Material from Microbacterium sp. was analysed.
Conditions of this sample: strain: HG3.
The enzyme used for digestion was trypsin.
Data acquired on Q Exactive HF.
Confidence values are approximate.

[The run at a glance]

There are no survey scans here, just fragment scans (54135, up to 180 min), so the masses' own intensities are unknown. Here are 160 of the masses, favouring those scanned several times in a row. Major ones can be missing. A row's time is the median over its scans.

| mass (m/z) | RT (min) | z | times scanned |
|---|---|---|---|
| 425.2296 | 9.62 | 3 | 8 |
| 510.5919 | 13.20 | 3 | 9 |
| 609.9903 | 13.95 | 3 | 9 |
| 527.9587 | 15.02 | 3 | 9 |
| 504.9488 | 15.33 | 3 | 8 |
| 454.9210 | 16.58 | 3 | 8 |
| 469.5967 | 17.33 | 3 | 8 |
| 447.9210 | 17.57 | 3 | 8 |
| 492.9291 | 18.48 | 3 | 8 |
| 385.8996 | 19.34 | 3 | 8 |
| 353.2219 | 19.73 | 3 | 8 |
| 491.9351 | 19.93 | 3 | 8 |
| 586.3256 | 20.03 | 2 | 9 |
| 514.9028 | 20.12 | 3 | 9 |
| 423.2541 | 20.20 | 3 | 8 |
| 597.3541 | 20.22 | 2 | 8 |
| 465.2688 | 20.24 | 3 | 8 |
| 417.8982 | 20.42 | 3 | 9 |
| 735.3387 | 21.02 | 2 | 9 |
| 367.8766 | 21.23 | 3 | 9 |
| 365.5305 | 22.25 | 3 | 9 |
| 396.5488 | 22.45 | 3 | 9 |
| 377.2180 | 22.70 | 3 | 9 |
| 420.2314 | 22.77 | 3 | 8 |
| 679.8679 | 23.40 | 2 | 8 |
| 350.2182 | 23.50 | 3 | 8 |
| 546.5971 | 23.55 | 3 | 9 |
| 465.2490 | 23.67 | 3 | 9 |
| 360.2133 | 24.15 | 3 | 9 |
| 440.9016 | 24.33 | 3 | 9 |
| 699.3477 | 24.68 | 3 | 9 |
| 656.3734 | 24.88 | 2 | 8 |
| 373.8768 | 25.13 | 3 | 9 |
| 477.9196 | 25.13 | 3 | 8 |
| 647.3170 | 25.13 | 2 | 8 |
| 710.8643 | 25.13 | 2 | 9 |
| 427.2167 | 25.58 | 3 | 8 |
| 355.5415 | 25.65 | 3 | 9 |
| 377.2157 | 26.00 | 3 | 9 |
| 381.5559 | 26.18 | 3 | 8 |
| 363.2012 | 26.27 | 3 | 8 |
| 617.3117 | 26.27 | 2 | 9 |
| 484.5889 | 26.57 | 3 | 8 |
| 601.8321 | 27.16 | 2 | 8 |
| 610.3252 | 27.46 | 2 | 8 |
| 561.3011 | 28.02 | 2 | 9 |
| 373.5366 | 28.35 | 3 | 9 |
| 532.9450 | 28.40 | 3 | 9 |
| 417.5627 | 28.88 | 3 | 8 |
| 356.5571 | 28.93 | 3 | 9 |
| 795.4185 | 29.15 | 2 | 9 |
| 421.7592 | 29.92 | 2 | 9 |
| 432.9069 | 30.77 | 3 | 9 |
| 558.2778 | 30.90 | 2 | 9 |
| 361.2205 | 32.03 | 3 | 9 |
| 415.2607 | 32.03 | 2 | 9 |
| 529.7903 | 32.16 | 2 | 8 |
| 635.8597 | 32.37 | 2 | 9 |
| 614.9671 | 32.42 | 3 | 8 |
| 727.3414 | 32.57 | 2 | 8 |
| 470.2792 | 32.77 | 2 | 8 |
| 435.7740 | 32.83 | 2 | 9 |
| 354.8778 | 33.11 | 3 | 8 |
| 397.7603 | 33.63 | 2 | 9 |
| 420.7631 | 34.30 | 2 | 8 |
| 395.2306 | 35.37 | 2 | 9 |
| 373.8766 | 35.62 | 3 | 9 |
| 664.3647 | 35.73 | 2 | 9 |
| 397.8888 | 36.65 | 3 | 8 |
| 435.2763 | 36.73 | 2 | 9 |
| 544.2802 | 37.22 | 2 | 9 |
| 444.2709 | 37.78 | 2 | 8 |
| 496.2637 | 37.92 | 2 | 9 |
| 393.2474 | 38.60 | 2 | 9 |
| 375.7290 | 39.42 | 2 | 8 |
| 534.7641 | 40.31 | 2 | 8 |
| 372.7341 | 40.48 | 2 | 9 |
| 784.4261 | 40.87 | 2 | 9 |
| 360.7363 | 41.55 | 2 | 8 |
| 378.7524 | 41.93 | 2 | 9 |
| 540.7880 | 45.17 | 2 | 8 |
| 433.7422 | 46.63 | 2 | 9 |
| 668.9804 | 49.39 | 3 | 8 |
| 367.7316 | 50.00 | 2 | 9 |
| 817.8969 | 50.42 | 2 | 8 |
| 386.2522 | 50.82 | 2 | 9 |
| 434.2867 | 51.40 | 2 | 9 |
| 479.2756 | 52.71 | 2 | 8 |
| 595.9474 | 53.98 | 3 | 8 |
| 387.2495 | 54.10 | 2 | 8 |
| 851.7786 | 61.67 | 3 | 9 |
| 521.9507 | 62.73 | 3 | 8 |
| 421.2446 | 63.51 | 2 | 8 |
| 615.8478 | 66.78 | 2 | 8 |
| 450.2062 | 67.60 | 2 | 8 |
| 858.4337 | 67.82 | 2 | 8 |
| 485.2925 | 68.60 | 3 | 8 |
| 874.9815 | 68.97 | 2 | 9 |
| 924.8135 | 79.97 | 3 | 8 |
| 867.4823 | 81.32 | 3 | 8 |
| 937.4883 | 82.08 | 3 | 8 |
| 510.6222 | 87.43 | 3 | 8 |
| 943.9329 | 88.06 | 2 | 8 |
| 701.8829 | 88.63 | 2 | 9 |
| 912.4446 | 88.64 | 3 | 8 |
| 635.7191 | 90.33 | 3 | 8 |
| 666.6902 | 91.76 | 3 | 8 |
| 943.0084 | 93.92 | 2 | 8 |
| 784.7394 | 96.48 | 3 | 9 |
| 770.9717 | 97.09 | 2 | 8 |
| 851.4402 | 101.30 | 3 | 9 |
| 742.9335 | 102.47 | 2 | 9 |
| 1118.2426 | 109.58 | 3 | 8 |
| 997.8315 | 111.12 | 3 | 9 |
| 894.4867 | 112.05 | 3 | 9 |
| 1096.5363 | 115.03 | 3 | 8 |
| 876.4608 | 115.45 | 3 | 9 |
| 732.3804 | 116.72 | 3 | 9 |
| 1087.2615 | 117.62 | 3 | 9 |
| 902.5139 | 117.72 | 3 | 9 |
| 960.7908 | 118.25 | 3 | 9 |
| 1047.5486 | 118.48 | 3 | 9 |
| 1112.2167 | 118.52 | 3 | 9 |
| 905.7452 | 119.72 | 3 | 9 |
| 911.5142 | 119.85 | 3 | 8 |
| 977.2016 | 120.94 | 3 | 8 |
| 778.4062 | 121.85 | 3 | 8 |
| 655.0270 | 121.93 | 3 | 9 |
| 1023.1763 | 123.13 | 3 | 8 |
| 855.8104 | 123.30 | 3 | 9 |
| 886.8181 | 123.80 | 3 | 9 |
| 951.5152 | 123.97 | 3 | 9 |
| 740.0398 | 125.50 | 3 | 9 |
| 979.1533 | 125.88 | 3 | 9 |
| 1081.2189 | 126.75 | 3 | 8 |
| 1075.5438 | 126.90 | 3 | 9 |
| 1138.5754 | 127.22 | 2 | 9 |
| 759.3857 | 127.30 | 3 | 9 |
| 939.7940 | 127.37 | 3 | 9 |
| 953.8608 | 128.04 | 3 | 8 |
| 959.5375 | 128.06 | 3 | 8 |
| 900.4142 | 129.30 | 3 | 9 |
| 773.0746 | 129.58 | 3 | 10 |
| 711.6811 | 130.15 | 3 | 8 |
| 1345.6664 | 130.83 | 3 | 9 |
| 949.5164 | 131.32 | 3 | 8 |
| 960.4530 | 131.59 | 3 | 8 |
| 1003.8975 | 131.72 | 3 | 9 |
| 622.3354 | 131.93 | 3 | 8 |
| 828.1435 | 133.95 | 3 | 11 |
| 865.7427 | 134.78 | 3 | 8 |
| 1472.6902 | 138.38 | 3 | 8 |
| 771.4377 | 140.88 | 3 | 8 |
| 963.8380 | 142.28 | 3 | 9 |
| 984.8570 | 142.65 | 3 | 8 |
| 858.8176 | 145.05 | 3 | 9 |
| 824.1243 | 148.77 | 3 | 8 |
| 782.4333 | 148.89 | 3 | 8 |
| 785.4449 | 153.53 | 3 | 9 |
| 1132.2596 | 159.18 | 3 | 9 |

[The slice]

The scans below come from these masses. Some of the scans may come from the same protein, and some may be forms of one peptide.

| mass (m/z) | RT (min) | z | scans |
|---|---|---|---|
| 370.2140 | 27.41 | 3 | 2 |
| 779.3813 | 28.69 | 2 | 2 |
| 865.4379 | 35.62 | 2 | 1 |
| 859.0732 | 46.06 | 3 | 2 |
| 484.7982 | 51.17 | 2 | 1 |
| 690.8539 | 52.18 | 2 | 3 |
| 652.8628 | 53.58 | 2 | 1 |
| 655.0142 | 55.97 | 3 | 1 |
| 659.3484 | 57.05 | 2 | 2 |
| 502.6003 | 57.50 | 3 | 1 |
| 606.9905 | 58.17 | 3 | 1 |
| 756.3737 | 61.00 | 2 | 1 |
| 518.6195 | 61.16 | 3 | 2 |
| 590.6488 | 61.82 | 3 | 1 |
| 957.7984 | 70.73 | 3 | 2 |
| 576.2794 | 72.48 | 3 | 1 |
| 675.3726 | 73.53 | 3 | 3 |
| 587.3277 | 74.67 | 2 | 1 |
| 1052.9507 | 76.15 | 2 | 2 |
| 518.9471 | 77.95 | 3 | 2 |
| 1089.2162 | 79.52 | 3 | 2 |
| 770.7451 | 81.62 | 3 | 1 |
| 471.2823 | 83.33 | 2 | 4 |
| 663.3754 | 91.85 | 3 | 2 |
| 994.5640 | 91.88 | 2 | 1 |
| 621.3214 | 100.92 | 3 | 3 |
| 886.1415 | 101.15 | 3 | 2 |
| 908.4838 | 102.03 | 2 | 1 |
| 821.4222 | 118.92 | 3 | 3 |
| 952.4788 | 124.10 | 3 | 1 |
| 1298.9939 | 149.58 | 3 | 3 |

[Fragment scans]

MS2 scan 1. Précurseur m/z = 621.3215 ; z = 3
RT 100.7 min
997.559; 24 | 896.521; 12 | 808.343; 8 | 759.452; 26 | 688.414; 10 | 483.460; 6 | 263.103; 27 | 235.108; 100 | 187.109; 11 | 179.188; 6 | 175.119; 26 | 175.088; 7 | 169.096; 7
Putative IDs:
#1 DFTSVDTVTHALMVAVR: 0.90
Explained peaks: 169.096 [internal SV-H2O] | 175.119 [y1] | 187.109 [internal SV] | 235.108 [a2] | 263.103 [b2] | 688.414 [y6] | 759.452 [y7] | 896.521 [y8] | 997.559 [y9]

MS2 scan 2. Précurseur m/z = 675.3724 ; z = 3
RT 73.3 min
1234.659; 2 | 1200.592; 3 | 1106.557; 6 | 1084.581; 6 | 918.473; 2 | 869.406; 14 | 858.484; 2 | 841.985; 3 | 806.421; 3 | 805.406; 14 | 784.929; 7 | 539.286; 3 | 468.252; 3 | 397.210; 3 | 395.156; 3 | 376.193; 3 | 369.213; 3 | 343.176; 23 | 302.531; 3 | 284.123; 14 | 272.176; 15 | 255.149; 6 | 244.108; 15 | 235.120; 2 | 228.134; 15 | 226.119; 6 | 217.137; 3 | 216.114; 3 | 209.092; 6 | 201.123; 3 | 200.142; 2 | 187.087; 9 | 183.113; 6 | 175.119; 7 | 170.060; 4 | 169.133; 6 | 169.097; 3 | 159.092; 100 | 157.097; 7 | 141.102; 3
Putative IDs:
#1 VGWITLNRPEALNALNSR: 0.90
Explained peaks: 157.097 [b2] | 159.092 [immonium W] | 175.119 [y1] | 216.114 [internal GW-CO] | 228.134 [internal LN] | 244.108 [internal GW] | 343.176 [b3] | 376.193 [y3] | 784.929 [y14^2] | 858.484 [y8] | 1084.581 [y10]

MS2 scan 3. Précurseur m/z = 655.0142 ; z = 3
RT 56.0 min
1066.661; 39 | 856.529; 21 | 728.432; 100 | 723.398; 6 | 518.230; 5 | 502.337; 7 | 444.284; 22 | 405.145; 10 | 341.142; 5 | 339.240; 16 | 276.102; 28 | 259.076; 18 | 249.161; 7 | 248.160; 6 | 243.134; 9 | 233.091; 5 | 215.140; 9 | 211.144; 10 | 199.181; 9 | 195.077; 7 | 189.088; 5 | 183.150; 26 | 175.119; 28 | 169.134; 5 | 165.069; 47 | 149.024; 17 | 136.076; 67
Putative IDs:
#1 M[Oxidation]QELYSEPIKPELITR: 0.99
Explained peaks: 136.076 [immonium Y] | 175.119 [y1] | 183.150 [internal PI-CO] | 211.144 [internal PI] | 215.140 [internal IT] | 243.134 [internal EL] | 259.076 [b2-NH3] | 276.102 [b2] | 339.240 [internal PIK] | 405.145 [b3] | 502.337 [y4] | 518.230 [b4] | 728.432 [y6] | 856.529 [y7] | 1066.661 [y9]

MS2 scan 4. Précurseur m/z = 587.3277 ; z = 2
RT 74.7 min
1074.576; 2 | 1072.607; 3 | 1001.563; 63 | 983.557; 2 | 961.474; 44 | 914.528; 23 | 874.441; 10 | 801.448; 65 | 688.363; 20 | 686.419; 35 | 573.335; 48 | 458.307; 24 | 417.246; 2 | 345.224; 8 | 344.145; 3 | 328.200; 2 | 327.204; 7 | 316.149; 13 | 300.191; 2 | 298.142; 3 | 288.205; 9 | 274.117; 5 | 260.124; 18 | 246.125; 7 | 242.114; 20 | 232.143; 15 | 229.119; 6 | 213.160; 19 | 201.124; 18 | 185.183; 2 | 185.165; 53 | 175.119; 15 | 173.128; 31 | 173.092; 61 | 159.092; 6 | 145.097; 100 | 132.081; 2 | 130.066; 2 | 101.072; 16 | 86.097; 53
Putative IDs:
#1 TASLDLDLIGR: 0.99
Explained peaks: 86.097 [immonium L/I] | 145.097 [a2] | 173.092 [b2] | 173.128 [internal SL-CO] | 175.119 [y1] | 201.124 [internal SL] | 229.119 [internal LD] | 232.143 [y2] | 242.114 [b3-H2O] | 260.124 [b3] | 298.142 [internal SLD-H2O] | 316.149 [internal SLD] | 328.200 [y3-NH3] | 344.145 [internal DLD] | 345.224 [y3] | 458.307 [y4] | 573.335 [y5] | 686.419 [y6] | 801.448 [y7] | 914.528 [y8] | 983.557 [y9-H2O] | 1001.563 [y9] | 1072.607 [y10]

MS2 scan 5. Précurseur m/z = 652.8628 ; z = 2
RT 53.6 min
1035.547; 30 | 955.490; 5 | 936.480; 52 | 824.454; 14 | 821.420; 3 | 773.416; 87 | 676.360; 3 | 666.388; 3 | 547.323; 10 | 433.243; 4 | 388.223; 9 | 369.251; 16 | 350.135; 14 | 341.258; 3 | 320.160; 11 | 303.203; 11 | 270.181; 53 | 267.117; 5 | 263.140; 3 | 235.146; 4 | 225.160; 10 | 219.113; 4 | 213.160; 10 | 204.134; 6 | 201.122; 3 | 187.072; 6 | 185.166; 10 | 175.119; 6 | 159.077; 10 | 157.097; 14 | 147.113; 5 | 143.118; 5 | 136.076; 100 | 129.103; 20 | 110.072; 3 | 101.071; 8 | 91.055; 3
Putative IDs:
#1 GVIVYPEGTLTR: 0.99
Explained peaks: 129.103 [a2] | 136.076 [immonium Y] | 157.097 [b2] | 159.077 [internal GT] | 175.119 [y1] | 185.166 [internal VI-CO] | 213.160 [internal VI] | 235.146 [internal VY-CO] | 263.140 [internal VY] | 270.181 [b3] | 341.258 [a4] | 369.251 [b4] | 547.323 [y5] | 676.360 [y6] | 773.416 [y7] | 936.480 [y8] | 1035.547 [y9]
Probable co-eluting peptide: DAYMSATYVVGK (2+), giving 147.113 [y1] | 187.072 [b2] | 204.134 [y2] | 303.203 [y3] | 350.135 [b3] | 824.454 [y8] | 955.490 [y9]

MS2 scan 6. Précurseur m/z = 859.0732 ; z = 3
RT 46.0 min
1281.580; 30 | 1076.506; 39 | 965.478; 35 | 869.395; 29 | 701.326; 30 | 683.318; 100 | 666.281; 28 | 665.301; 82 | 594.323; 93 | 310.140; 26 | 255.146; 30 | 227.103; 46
Putative IDs:
#1 GNGGGTASVPAPETSAQQDAANPELVH: 0.60
Explained peaks: 227.103 [internal PE] | 255.146 [y2] | 594.323 [y5] | 683.318 [b9-H2O] | 701.326 [b9] | 869.395 [b11] | 965.478 [y9] | 1076.506 [y10-NH3]

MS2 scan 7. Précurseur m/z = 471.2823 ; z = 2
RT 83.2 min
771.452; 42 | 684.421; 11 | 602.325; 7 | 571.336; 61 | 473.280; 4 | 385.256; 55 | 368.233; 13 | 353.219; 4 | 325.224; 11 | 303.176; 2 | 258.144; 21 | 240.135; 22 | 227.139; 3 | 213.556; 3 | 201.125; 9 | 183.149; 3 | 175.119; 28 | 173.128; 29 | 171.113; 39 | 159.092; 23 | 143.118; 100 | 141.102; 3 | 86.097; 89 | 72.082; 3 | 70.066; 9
Putative IDs:
#1 GLSLWPLR: 0.99
Explained peaks: 70.066 [immonium P] | 86.097 [immonium L/I] | 143.118 [a2] | 159.092 [immonium W] | 171.113 [b2] | 173.128 [internal LS-CO] | 175.119 [y1] | 201.125 [internal LS] | 240.135 [b3-H2O] | 258.144 [b3] | 353.219 [b4-H2O] | 368.233 [y3-NH3] | 385.256 [y3] | 571.336 [y4] | 684.421 [y5] | 771.452 [y6]

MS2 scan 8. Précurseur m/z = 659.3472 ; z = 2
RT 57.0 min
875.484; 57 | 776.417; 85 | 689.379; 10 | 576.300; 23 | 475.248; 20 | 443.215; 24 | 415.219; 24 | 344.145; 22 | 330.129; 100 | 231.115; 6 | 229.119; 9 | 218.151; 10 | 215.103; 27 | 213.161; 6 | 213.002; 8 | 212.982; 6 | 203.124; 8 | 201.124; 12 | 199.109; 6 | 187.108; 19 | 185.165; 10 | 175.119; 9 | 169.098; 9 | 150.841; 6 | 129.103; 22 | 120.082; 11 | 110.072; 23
Putative IDs:
#1 VDDLVSLTGAEAK: 0.99
Explained peaks: 129.103 [y1-H2O] | 185.165 [internal LV-CO] | 187.108 [a2] | 201.124 [y2-NH3] | 213.161 [internal LV] | 215.103 [b2] | 218.151 [y2] | 229.119 [internal DL] | 330.129 [b3] | 344.145 [internal DDL] | 415.219 [a4] | 443.215 [b4] | 475.248 [y5] | 576.300 [y6] | 689.379 [y7] | 776.417 [y8] | 875.484 [y9]

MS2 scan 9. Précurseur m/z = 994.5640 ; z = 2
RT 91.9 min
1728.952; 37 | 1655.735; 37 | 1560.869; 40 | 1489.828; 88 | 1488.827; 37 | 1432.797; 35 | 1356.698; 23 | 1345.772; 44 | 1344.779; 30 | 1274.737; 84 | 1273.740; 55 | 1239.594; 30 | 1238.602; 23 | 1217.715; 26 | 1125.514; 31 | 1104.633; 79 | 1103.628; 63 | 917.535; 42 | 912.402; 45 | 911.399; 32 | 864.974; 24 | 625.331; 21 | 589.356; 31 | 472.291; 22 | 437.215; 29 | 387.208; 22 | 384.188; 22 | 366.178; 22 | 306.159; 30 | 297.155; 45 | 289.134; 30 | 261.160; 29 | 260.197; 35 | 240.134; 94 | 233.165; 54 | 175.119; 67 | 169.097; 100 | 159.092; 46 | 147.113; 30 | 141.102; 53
Putative IDs:
#1 FLPAAGSAGLSVTQVTEVLK: 0.90
Explained peaks: 147.113 [y1] | 233.165 [a2] | 240.134 [internal PAA] | 260.197 [y2] | 261.160 [b2] | 297.155 [internal PAAG] | 384.188 [internal PAAGS] | 589.356 [y5] | 917.535 [y8] | 1103.628 [y10] | 1104.633 [y10 13C] | 1273.740 [y12] | 1274.737 [y12 13C] | 1344.779 [y13] | 1345.772 [y13 13C] | 1488.827 [y15]

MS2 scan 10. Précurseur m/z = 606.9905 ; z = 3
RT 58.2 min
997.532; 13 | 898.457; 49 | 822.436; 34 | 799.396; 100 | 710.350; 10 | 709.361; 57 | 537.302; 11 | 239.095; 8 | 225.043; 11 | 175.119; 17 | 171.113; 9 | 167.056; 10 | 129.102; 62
Putative IDs:
#1 LRDIADDVVLGDFKDK: 0.90
Explained peaks: 129.102 [y1-H2O] | 171.113 [internal LG] | 537.302 [y4] | 709.361 [y6] | 799.396 [b7] | 822.436 [y7] | 898.457 [b8] | 997.532 [b9]

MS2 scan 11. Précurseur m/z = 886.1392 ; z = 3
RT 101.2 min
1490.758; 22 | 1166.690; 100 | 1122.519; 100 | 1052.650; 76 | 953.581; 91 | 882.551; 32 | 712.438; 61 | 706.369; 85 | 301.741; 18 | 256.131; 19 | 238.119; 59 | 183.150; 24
Putative IDs:
#1 RVLTEIVAAVNPSALPLATHWPADD: 0.90
Explained peaks: 238.119 [internal PSA-H2O] | 256.131 [internal PSA] | 706.369 [internal PLATHW] | 712.438 [b6] | 882.551 [b8] | 953.581 [b9] | 1052.650 [b10] | 1122.519 [y10] | 1166.690 [b11]

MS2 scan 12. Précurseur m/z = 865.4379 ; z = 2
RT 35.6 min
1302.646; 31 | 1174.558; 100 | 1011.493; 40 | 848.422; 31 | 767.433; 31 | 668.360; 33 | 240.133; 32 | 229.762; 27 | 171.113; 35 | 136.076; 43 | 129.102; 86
Putative IDs:
#1 LGEQKYEDVYASTVK: 0.99
Explained peaks: 129.102 [y1-H2O] | 136.076 [immonium Y] | 171.113 [b2] | 668.360 [y6] | 767.433 [y7] | 848.422 [b7] | 1011.493 [y9] | 1174.558 [y10] | 1302.646 [y11]

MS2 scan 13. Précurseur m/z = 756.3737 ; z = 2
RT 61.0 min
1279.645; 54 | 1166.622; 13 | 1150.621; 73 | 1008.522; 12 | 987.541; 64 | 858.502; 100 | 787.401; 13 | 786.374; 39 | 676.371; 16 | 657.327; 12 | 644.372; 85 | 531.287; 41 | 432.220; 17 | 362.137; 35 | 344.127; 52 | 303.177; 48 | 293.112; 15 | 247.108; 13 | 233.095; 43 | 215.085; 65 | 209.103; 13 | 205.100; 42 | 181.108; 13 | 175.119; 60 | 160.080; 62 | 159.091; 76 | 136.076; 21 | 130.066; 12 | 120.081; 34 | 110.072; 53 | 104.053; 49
Putative IDs:
#1 MTEYETILVEQR: 0.99
Explained peaks: 104.053 [immonium M] | 136.076 [immonium Y] | 175.119 [y1] | 205.100 [a2] | 215.085 [b2-H2O] | 233.095 [b2] | 293.112 [internal EY] | 303.177 [y2] | 344.127 [b3-H2O] | 362.137 [b3] | 432.220 [y3] | 531.287 [y4] | 644.372 [y5] | 858.502 [y7] | 987.541 [y8] | 1279.645 [y10]

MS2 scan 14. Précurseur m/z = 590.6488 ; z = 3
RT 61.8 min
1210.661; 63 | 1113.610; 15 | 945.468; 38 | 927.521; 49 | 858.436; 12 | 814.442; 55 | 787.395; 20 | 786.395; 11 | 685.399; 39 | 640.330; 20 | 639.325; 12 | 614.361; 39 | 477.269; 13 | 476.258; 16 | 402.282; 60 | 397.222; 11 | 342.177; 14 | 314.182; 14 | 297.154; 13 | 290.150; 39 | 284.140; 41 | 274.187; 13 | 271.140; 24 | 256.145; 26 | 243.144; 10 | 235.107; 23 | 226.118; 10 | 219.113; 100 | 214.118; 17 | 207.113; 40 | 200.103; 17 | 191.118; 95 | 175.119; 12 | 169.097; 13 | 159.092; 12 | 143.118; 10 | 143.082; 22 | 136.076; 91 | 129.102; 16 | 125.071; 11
Putative IDs:
#1 FAAAAGAPWLEAPDVRK: 0.99
Explained peaks: 129.102 [y1-H2O] | 143.082 [internal AA] | 159.092 [immonium W] | 169.097 [internal AP] | 191.118 [a2] | 200.103 [internal AAG] | 214.118 [internal AAA] | 219.113 [b2] | 226.118 [internal GAP] | 256.145 [internal PW-CO] | 271.140 [internal AAAG] | 284.140 [internal PW] | 290.150 [b3] | 297.154 [internal AGAP] | 397.222 [internal PWL] | 402.282 [y3] | 614.361 [y5] | 639.325 [b8-H2O] | 685.399 [y6] | 814.442 [y7] | 927.521 [y8] | 1113.610 [y9] | 1210.661 [y10]

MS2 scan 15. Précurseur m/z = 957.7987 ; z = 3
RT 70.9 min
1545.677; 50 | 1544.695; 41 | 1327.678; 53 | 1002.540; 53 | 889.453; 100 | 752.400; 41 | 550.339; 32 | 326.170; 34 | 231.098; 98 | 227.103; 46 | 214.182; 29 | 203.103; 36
Putative IDs:
#1 TESPQDLRDEPFEPEVLHSDLVYR: 0.90
Explained peaks: 203.103 [a2] | 227.103 [internal EP] | 231.098 [b2] | 326.170 [internal PEV] | 550.339 [y4] | 752.400 [y6] | 889.453 [y7] | 1002.540 [y8] | 1327.678 [y11] | 1544.695 [b13]

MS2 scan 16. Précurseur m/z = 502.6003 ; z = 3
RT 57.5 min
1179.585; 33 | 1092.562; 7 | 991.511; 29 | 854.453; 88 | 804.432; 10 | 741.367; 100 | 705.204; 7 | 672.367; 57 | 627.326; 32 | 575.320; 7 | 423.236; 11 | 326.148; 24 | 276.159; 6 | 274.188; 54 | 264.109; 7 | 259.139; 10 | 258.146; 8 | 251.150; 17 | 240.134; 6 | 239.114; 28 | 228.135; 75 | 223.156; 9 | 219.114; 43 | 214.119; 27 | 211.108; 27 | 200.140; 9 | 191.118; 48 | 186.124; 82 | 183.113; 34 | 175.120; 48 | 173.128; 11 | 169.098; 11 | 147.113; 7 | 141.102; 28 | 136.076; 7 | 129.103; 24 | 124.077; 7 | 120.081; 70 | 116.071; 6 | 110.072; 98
Putative IDs:
#1 INVSTHLNGFFTR: 0.99
Explained peaks: 110.072 [immonium H] | 120.081 [immonium F] | 175.120 [y1] | 186.124 [internal NV-CO] | 200.140 [a2] | 211.108 [b2-NH3] | 214.119 [internal NV] | 223.156 [internal HL-CO] | 228.135 [b2] | 239.114 [internal TH] | 251.150 [internal HL] | 259.139 [y2-NH3] | 326.148 [internal STH] | 423.236 [y3] | 627.326 [y5] | 741.367 [y6] | 854.453 [y7] | 991.511 [y8] | 1092.562 [y9] | 1179.585 [y10]

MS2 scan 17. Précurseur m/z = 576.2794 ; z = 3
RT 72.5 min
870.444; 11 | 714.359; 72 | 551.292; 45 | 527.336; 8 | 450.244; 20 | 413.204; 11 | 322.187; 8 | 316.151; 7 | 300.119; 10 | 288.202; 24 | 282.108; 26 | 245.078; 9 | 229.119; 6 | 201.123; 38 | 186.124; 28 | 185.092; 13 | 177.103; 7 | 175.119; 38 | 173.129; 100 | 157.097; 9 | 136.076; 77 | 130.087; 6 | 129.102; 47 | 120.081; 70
Putative IDs:
#1 SIDPSLDEGVYTQFR: 0.99
Explained peaks: 120.081 [immonium F] | 129.102 [internal GV-CO] | 136.076 [immonium Y] | 157.097 [internal GV] | 173.129 [a2] | 175.119 [y1] | 185.092 [internal PS] | 201.123 [b2] | 229.119 [internal ID] | 245.078 [internal DE] | 282.108 [internal DPS-H2O] | 300.119 [internal DPS] | 316.151 [b3] | 322.187 [y2] | 413.204 [b4] | 450.244 [y3] | 551.292 [y4] | 714.359 [y5] | 870.444 [y7]

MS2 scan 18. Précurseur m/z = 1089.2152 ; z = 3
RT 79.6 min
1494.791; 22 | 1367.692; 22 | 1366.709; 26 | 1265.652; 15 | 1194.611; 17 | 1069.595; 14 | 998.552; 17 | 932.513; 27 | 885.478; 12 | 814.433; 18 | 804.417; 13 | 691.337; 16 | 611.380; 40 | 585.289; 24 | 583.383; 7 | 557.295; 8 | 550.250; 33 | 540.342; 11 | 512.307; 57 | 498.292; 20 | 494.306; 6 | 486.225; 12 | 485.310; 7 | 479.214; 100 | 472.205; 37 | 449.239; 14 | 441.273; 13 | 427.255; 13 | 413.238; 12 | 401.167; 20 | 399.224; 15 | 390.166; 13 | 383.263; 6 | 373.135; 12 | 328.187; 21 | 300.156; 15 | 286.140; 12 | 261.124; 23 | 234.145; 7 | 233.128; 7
Putative IDs: unassigned

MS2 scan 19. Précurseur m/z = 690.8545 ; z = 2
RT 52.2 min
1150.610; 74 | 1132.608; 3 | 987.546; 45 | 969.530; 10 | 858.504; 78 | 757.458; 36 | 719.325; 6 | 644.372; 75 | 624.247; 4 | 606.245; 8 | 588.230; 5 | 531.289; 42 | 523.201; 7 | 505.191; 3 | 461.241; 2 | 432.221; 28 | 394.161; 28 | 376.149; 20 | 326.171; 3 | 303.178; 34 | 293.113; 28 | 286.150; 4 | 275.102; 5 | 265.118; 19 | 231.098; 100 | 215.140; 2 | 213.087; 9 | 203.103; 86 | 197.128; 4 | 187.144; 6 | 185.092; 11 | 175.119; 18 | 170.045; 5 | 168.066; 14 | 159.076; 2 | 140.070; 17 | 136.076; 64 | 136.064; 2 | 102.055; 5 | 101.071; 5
Relative to scan 13, the neutral mass is about 131.04 Da lighter. Recurring here: that scan's y1, y2, y3, y4, y5, y7 and y8. Shifted by that mass: scan 13's b3 to 231.098 (b2 here).
Putative IDs:
#1 TEYETILVEQR: 0.99
Explained peaks: 101.071 [immonium Q] | 102.055 [immonium E] | 136.076 [immonium Y] | 175.119 [y1] | 187.144 [internal TI-CO] | 197.128 [internal TI-H2O] | 203.103 [a2] | 213.087 [b2-H2O] | 215.140 [internal TI] | 231.098 [b2] | 265.118 [internal EY-CO] | 275.102 [internal EY-H2O] | 286.150 [y2-NH3] | 293.113 [internal EY] | 303.178 [y2] | 376.149 [b3-H2O] | 394.161 [b3] | 432.221 [y3] | 505.191 [b4-H2O] | 523.201 [b4] | 531.289 [y4] | 606.245 [b5-H2O] | 624.247 [b5] | 644.372 [y5] | 719.325 [b6-H2O] | 757.458 [y6] | 858.504 [y7] | 969.530 [y8-H2O] | 987.546 [y8] | 1132.608 [y9-H2O] | 1150.610 [y9]

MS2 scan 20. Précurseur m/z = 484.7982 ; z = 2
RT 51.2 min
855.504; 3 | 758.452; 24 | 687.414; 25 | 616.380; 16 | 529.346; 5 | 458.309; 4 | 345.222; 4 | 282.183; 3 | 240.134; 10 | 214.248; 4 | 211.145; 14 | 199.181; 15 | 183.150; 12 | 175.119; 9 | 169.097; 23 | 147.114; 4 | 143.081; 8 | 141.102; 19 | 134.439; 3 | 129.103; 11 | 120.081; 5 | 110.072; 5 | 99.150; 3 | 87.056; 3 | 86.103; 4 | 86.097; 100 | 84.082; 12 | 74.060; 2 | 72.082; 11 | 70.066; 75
Putative IDs:
#1 LPAASAILGR: 0.99
Explained peaks: 70.066 [immonium P] | 86.097 [immonium L/I] | 141.102 [internal PA-CO] | 143.081 [internal AA] | 169.097 [internal PA] | 175.119 [y1] | 183.150 [a2] | 211.145 [b2] | 240.134 [internal PAA] | 282.183 [b3] | 345.222 [y3] | 458.309 [y4] | 529.346 [y5] | 616.380 [y6] | 687.414 [y7] | 758.452 [y8] | 855.504 [y9]

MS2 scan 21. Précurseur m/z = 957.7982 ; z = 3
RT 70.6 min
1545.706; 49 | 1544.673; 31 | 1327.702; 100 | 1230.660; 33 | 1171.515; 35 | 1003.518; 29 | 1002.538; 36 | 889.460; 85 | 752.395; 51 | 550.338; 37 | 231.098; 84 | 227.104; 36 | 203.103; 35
The same precursor as scan 15 and at about the same time. Shared peaks include scan 15's b2, b13, y4, y6, y7, y8 and y11.
Putative IDs:
#1 TESPQDLRDEPFEPEVLHSDLVYR: 0.90
Explained peaks: 203.103 [a2] | 227.104 [internal EP] | 231.098 [b2] | 550.338 [y4] | 752.395 [y6] | 889.460 [y7] | 1002.538 [y8] | 1171.515 [b10] | 1230.660 [y10] | 1327.702 [y11] | 1544.673 [b13]

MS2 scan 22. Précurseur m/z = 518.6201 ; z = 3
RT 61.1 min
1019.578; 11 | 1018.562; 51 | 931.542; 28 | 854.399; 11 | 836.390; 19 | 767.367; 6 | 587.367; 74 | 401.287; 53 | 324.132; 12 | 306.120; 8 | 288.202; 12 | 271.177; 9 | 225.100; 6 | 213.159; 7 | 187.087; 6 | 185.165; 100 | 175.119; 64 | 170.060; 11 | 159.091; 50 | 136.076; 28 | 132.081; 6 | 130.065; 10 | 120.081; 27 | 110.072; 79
Putative IDs:
#1 LVGEHSGSSIWLLR: 0.99
Explained peaks: 110.072 [immonium H] | 159.091 [immonium W] | 175.119 [y1] | 185.165 [a2] | 213.159 [b2] | 225.100 [internal HS] | 271.177 [y2-NH3] | 288.202 [y2] | 306.120 [internal GEH-H2O] | 324.132 [internal GEH] | 401.287 [y3] | 587.367 [y4] | 767.367 [b8] | 836.390 [b9-H2O] | 854.399 [b9] | 931.542 [y8] | 1018.562 [y9]

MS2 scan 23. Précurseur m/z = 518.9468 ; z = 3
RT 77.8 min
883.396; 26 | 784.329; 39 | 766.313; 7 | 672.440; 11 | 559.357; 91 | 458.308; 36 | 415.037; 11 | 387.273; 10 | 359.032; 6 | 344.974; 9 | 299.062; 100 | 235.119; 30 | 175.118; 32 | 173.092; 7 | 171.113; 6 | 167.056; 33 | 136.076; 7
Putative IDs:
#1 PHTFDADVITAVLR: 0.99
Explained peaks: 171.113 [internal AV] | 173.092 [internal TA] | 175.118 [y1] | 235.119 [b2] | 387.273 [y3] | 458.308 [y4] | 559.357 [y5] | 672.440 [y6] | 766.313 [b7-H2O] | 784.329 [b7] | 883.396 [b8]

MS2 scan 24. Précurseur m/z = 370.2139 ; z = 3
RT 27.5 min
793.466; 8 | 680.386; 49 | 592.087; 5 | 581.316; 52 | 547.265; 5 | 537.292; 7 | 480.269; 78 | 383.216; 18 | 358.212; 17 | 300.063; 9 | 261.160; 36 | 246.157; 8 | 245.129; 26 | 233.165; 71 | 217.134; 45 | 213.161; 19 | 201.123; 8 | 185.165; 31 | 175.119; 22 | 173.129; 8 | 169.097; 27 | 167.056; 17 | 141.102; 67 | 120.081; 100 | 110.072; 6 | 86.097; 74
Putative IDs:
#1 APFLVTPHAR: 0.99
Explained peaks: 86.097 [immonium L/I] | 110.072 [immonium H] | 120.081 [immonium F] | 141.102 [a2] | 169.097 [b2] | 173.129 [internal VT-CO] | 175.119 [y1] | 185.165 [internal LV-CO] | 201.123 [internal VT] | 213.161 [internal LV] | 217.134 [internal PF-CO] | 233.165 [internal FL-CO] | 245.129 [internal PF] | 246.157 [y2] | 261.160 [internal FL] | 358.212 [internal PFL] | 383.216 [y3] | 480.269 [y4] | 581.316 [y5] | 680.386 [y6] | 793.466 [y7]

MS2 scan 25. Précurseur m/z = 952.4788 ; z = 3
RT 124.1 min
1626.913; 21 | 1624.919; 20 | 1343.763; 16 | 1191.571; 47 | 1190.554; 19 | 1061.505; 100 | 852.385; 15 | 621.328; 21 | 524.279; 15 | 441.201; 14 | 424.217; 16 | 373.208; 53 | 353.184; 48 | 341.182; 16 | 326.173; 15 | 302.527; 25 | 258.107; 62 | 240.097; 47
Putative IDs:
#1 GLPANAAEVLDAC[Carbamidomethyl]VVALEPLDDFTPEK at M+1: 0.60
Explained peaks: 326.173 [internal PLD] | 373.208 [y3] | 524.279 [b6] | 621.328 [y5] | 1061.505 [y9] | 1190.554 [y10]

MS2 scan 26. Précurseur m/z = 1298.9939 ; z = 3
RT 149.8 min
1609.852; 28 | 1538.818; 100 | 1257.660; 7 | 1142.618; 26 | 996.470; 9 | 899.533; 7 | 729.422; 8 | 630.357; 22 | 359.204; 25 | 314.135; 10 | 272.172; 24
Putative IDs:
#1 SEPTDPVAGAAYLQGTALDLDSLAPALDGADAVVSALSPR: 0.90
Explained peaks: 272.172 [y2] | 314.135 [b3] | 359.204 [y3] | 630.357 [y6] | 729.422 [y7] | 899.533 [y9] | 996.470 [b11] | 1142.618 [y12] | 1538.818 [y16] | 1609.852 [y17]

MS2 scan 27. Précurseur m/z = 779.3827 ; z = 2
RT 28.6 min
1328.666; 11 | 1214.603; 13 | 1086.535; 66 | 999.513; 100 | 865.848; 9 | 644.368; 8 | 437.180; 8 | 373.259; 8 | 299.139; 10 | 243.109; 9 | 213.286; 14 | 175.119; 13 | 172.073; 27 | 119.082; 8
Putative IDs:
#1 GNATQSPEEAAEVVR: 0.99
Explained peaks: 172.073 [b2] | 175.119 [y1] | 243.109 [b3] | 373.259 [y3] | 644.368 [y6] | 999.513 [y9] | 1086.535 [y10] | 1214.603 [y11]

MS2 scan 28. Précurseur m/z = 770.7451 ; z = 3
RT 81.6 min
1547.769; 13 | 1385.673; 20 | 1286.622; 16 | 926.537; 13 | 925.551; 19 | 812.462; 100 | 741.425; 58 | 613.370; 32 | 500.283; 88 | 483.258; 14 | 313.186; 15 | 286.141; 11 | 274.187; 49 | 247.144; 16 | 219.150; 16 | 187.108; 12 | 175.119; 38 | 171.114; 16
Putative IDs:
#1 AVDVSGVHEFSTGVIAQLPEVR: 0.90
Explained peaks: 171.114 [b2] | 175.119 [y1] | 187.108 [internal VS] | 274.187 [y2] | 286.141 [b3] | 313.186 [internal IAQ] | 483.258 [y4-NH3] | 500.283 [y4] | 613.370 [y5] | 741.425 [y6] | 812.462 [y7] | 925.551 [y8] | 1286.622 [b13] | 1385.673 [b14]

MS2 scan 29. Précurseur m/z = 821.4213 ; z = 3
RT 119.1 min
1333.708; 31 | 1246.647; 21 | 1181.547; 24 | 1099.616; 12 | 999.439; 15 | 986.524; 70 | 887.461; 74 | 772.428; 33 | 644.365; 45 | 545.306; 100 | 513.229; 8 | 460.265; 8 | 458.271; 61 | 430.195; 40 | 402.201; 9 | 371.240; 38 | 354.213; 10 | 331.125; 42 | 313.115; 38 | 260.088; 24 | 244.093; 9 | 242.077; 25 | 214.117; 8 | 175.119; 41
Putative IDs: none found

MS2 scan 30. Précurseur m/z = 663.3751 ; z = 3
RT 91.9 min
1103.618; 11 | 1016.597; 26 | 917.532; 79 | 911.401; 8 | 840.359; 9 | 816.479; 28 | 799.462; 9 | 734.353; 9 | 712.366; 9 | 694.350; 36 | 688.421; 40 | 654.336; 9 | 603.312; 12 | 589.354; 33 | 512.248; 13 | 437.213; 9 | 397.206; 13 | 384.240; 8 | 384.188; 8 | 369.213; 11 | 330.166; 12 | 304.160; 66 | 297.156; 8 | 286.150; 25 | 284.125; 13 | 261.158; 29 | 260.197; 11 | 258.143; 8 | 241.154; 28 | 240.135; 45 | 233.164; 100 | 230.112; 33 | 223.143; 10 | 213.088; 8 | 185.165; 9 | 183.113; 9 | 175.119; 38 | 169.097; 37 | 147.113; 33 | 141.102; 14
Same neutral mass as scan 9, in a different charge state and at about the same time. Recurring here: scan 9's b2, y1, y2, y5, y8 and y10.
Putative IDs:
#1 FLPAAGSAGLSVTQVTEVLK: 0.90
Explained peaks: 141.102 [internal PA-CO] | 147.113 [y1] | 169.097 [internal PA] | 230.112 [internal TQ] | 233.164 [a2] | 240.135 [internal PAA] | 258.143 [internal GLS] | 260.197 [y2] | 261.158 [b2] | 297.156 [internal PAAG] | 330.166 [internal VTE] | 384.188 [internal PAAGS] | 589.354 [y5] | 688.421 [y6] | 799.462 [y7-NH3] | 816.479 [y7] | 917.532 [y8] | 1016.597 [y9] | 1103.618 [y10]

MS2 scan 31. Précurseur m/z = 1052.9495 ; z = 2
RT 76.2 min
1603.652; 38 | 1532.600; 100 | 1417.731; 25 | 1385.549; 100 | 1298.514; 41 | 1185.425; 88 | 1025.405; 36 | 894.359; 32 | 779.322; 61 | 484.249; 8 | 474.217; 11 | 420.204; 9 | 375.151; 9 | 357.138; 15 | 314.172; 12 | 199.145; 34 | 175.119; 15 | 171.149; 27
Putative IDs:
#1 VVDSTAFSLC[Carbamidomethyl]MDNNMNMR: 0.99
Explained peaks: 171.149 [a2] | 175.119 [y1] | 199.145 [b2] | 314.172 [b3] | 375.151 [internal DSTA] | 420.204 [y3] | 779.322 [y6] | 894.359 [y7] | 1025.405 [y8] | 1185.425 [y9] | 1298.514 [y10] | 1385.549 [y11] | 1603.652 [y13]

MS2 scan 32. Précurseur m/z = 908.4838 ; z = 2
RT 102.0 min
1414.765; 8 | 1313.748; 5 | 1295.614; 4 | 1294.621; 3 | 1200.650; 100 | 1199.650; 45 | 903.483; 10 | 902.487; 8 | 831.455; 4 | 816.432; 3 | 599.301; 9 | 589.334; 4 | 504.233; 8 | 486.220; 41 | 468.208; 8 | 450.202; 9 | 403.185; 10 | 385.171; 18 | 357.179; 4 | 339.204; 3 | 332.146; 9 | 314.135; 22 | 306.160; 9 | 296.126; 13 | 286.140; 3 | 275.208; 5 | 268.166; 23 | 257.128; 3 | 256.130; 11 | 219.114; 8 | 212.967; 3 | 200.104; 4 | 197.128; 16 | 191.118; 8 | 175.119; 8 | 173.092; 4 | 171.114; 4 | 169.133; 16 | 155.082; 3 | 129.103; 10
Putative IDs:
#1 [Acetyl]-STTATLPTVSGPILEMR: 0.90
Explained peaks: 175.119 [y1] | 268.166 [internal GPI] | 306.160 [y2] | 314.135 [b3-H2O] | 332.146 [b3] | 385.171 [b4-H2O] | 403.185 [b4] | 486.220 [b5-H2O] | 504.233 [b5] | 599.301 [b6-H2O] | 902.487 [y8] | 1199.650 [y11]

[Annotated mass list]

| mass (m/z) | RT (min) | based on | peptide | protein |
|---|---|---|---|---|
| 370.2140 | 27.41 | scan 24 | APFLVTPHAR | nnrD |
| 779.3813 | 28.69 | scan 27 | GNATQSPEEAAEVVR | TM0106 family RecB-like putative nuclease (A0ACD4B821) |
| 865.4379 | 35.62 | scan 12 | LGEQKYEDVYASTVK | 1-acyl-sn-glycerol-3-phosphate acyltransferase (A0ACD4BAP8) |
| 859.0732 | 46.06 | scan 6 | GNGGGTASVPAPETSAQQDAANPELVH (uncertain) | - |
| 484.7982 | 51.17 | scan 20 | LPAASAILGR | - |
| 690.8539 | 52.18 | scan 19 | TEYETILVEQR | Probable enoyl-CoA hydratase echA8 (A0A4Y4BAR3) |
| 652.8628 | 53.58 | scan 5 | GVIVYPEGTLTR | Lysophospholipid acyltransferase family protein (A0AAJ5SGR9) |
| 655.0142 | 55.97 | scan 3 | M[Oxidation]QELYSEPIKPELITR | - |
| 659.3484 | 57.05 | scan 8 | VDDLVSLTGAEAK | - |
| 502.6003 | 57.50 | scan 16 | INVSTHLNGFFTR | Class II fructose-bisphosphate aldolase (A0ACD4B6E3) |
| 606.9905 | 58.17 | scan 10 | LRDIADDVVLGDFKDK | nusA |
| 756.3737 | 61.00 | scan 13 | MTEYETILVEQR | Probable enoyl-CoA hydratase echA8 (A0A4Y4BAR3) |
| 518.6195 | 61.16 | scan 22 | LVGEHSGSSIWLLR | - |
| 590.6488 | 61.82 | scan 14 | FAAAAGAPWLEAPDVRK | - |
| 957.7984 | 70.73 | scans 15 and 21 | TESPQDLRDEPFEPEVLHSDLVYR | - |
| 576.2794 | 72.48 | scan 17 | SIDPSLDEGVYTQFR | - |
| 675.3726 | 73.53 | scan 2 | VGWITLNRPEALNALNSR | Probable enoyl-CoA hydratase echA8 (A0A4Y4BAR3) |
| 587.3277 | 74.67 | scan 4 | TASLDLDLIGR | Class II fructose-bisphosphate aldolase (A0ACD4B6E3) |
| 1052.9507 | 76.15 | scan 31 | VVDSTAFSLC[Carbamidomethyl]MDNNMNMR | - |
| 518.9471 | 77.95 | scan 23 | PHTFDADVITAVLR | - |
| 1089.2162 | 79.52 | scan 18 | unknown | - |
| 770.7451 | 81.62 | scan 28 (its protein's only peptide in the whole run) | AVDVSGVHEFSTGVIAQLPEVR | Lrp/AsnC family transcriptional regulator (A0AAD3ZXV6) (rests on one peptide) |
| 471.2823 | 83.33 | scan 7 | GLSLWPLR | Lysophospholipid acyltransferase family protein (A0AAJ5SGR9) |
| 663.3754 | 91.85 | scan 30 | FLPAAGSAGLSVTQVTEVLK | - |
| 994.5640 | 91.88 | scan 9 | FLPAAGSAGLSVTQVTEVLK | - |
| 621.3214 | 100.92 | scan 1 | DFTSVDTVTHALMVAVR | - |
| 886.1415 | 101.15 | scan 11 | RVLTEIVAAVNPSALPLATHWPADD | - |
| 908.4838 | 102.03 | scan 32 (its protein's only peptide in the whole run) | [Acetyl]-STTATLPTVSGPILEMR | Xylose ABC transporter ATP-binding protein (A0A4Y4BC41) (rests on one peptide) |
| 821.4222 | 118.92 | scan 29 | unknown | - |
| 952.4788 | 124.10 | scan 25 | GLPANAAEVLDAC[Carbamidomethyl]VVALEPLDDFTPEK at M+1 (uncertain) | - |
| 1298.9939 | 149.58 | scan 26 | SEPTDPVAGAAYLQGTALDLDSLAPALDGADAVVSALSPR | - |

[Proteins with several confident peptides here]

- Scans 2, 13 and 19: 3 peptides of Probable enoyl-CoA hydratase echA8 (MLI01_22990, A0A4Y4BAR3, Microbacterium maritypicum). These scans cover residues 1-12 and 15-32 of its 258 residues.
- Scans 4 and 16: 2 peptides of Class II fructose-bisphosphate aldolase (NMQ05_00595, A0ACD4B6E3, Microbacterium maritypicum). These scans cover residues 183-193 and 226-238 of its 284 residues.
- Scans 5 and 7: 2 peptides of Lysophospholipid acyltransferase family protein (PWF71_09120, A0AAJ5SGR9, Microbacterium maritypicum). These scans cover residues 125-136 and 178-185 of its 254 residues.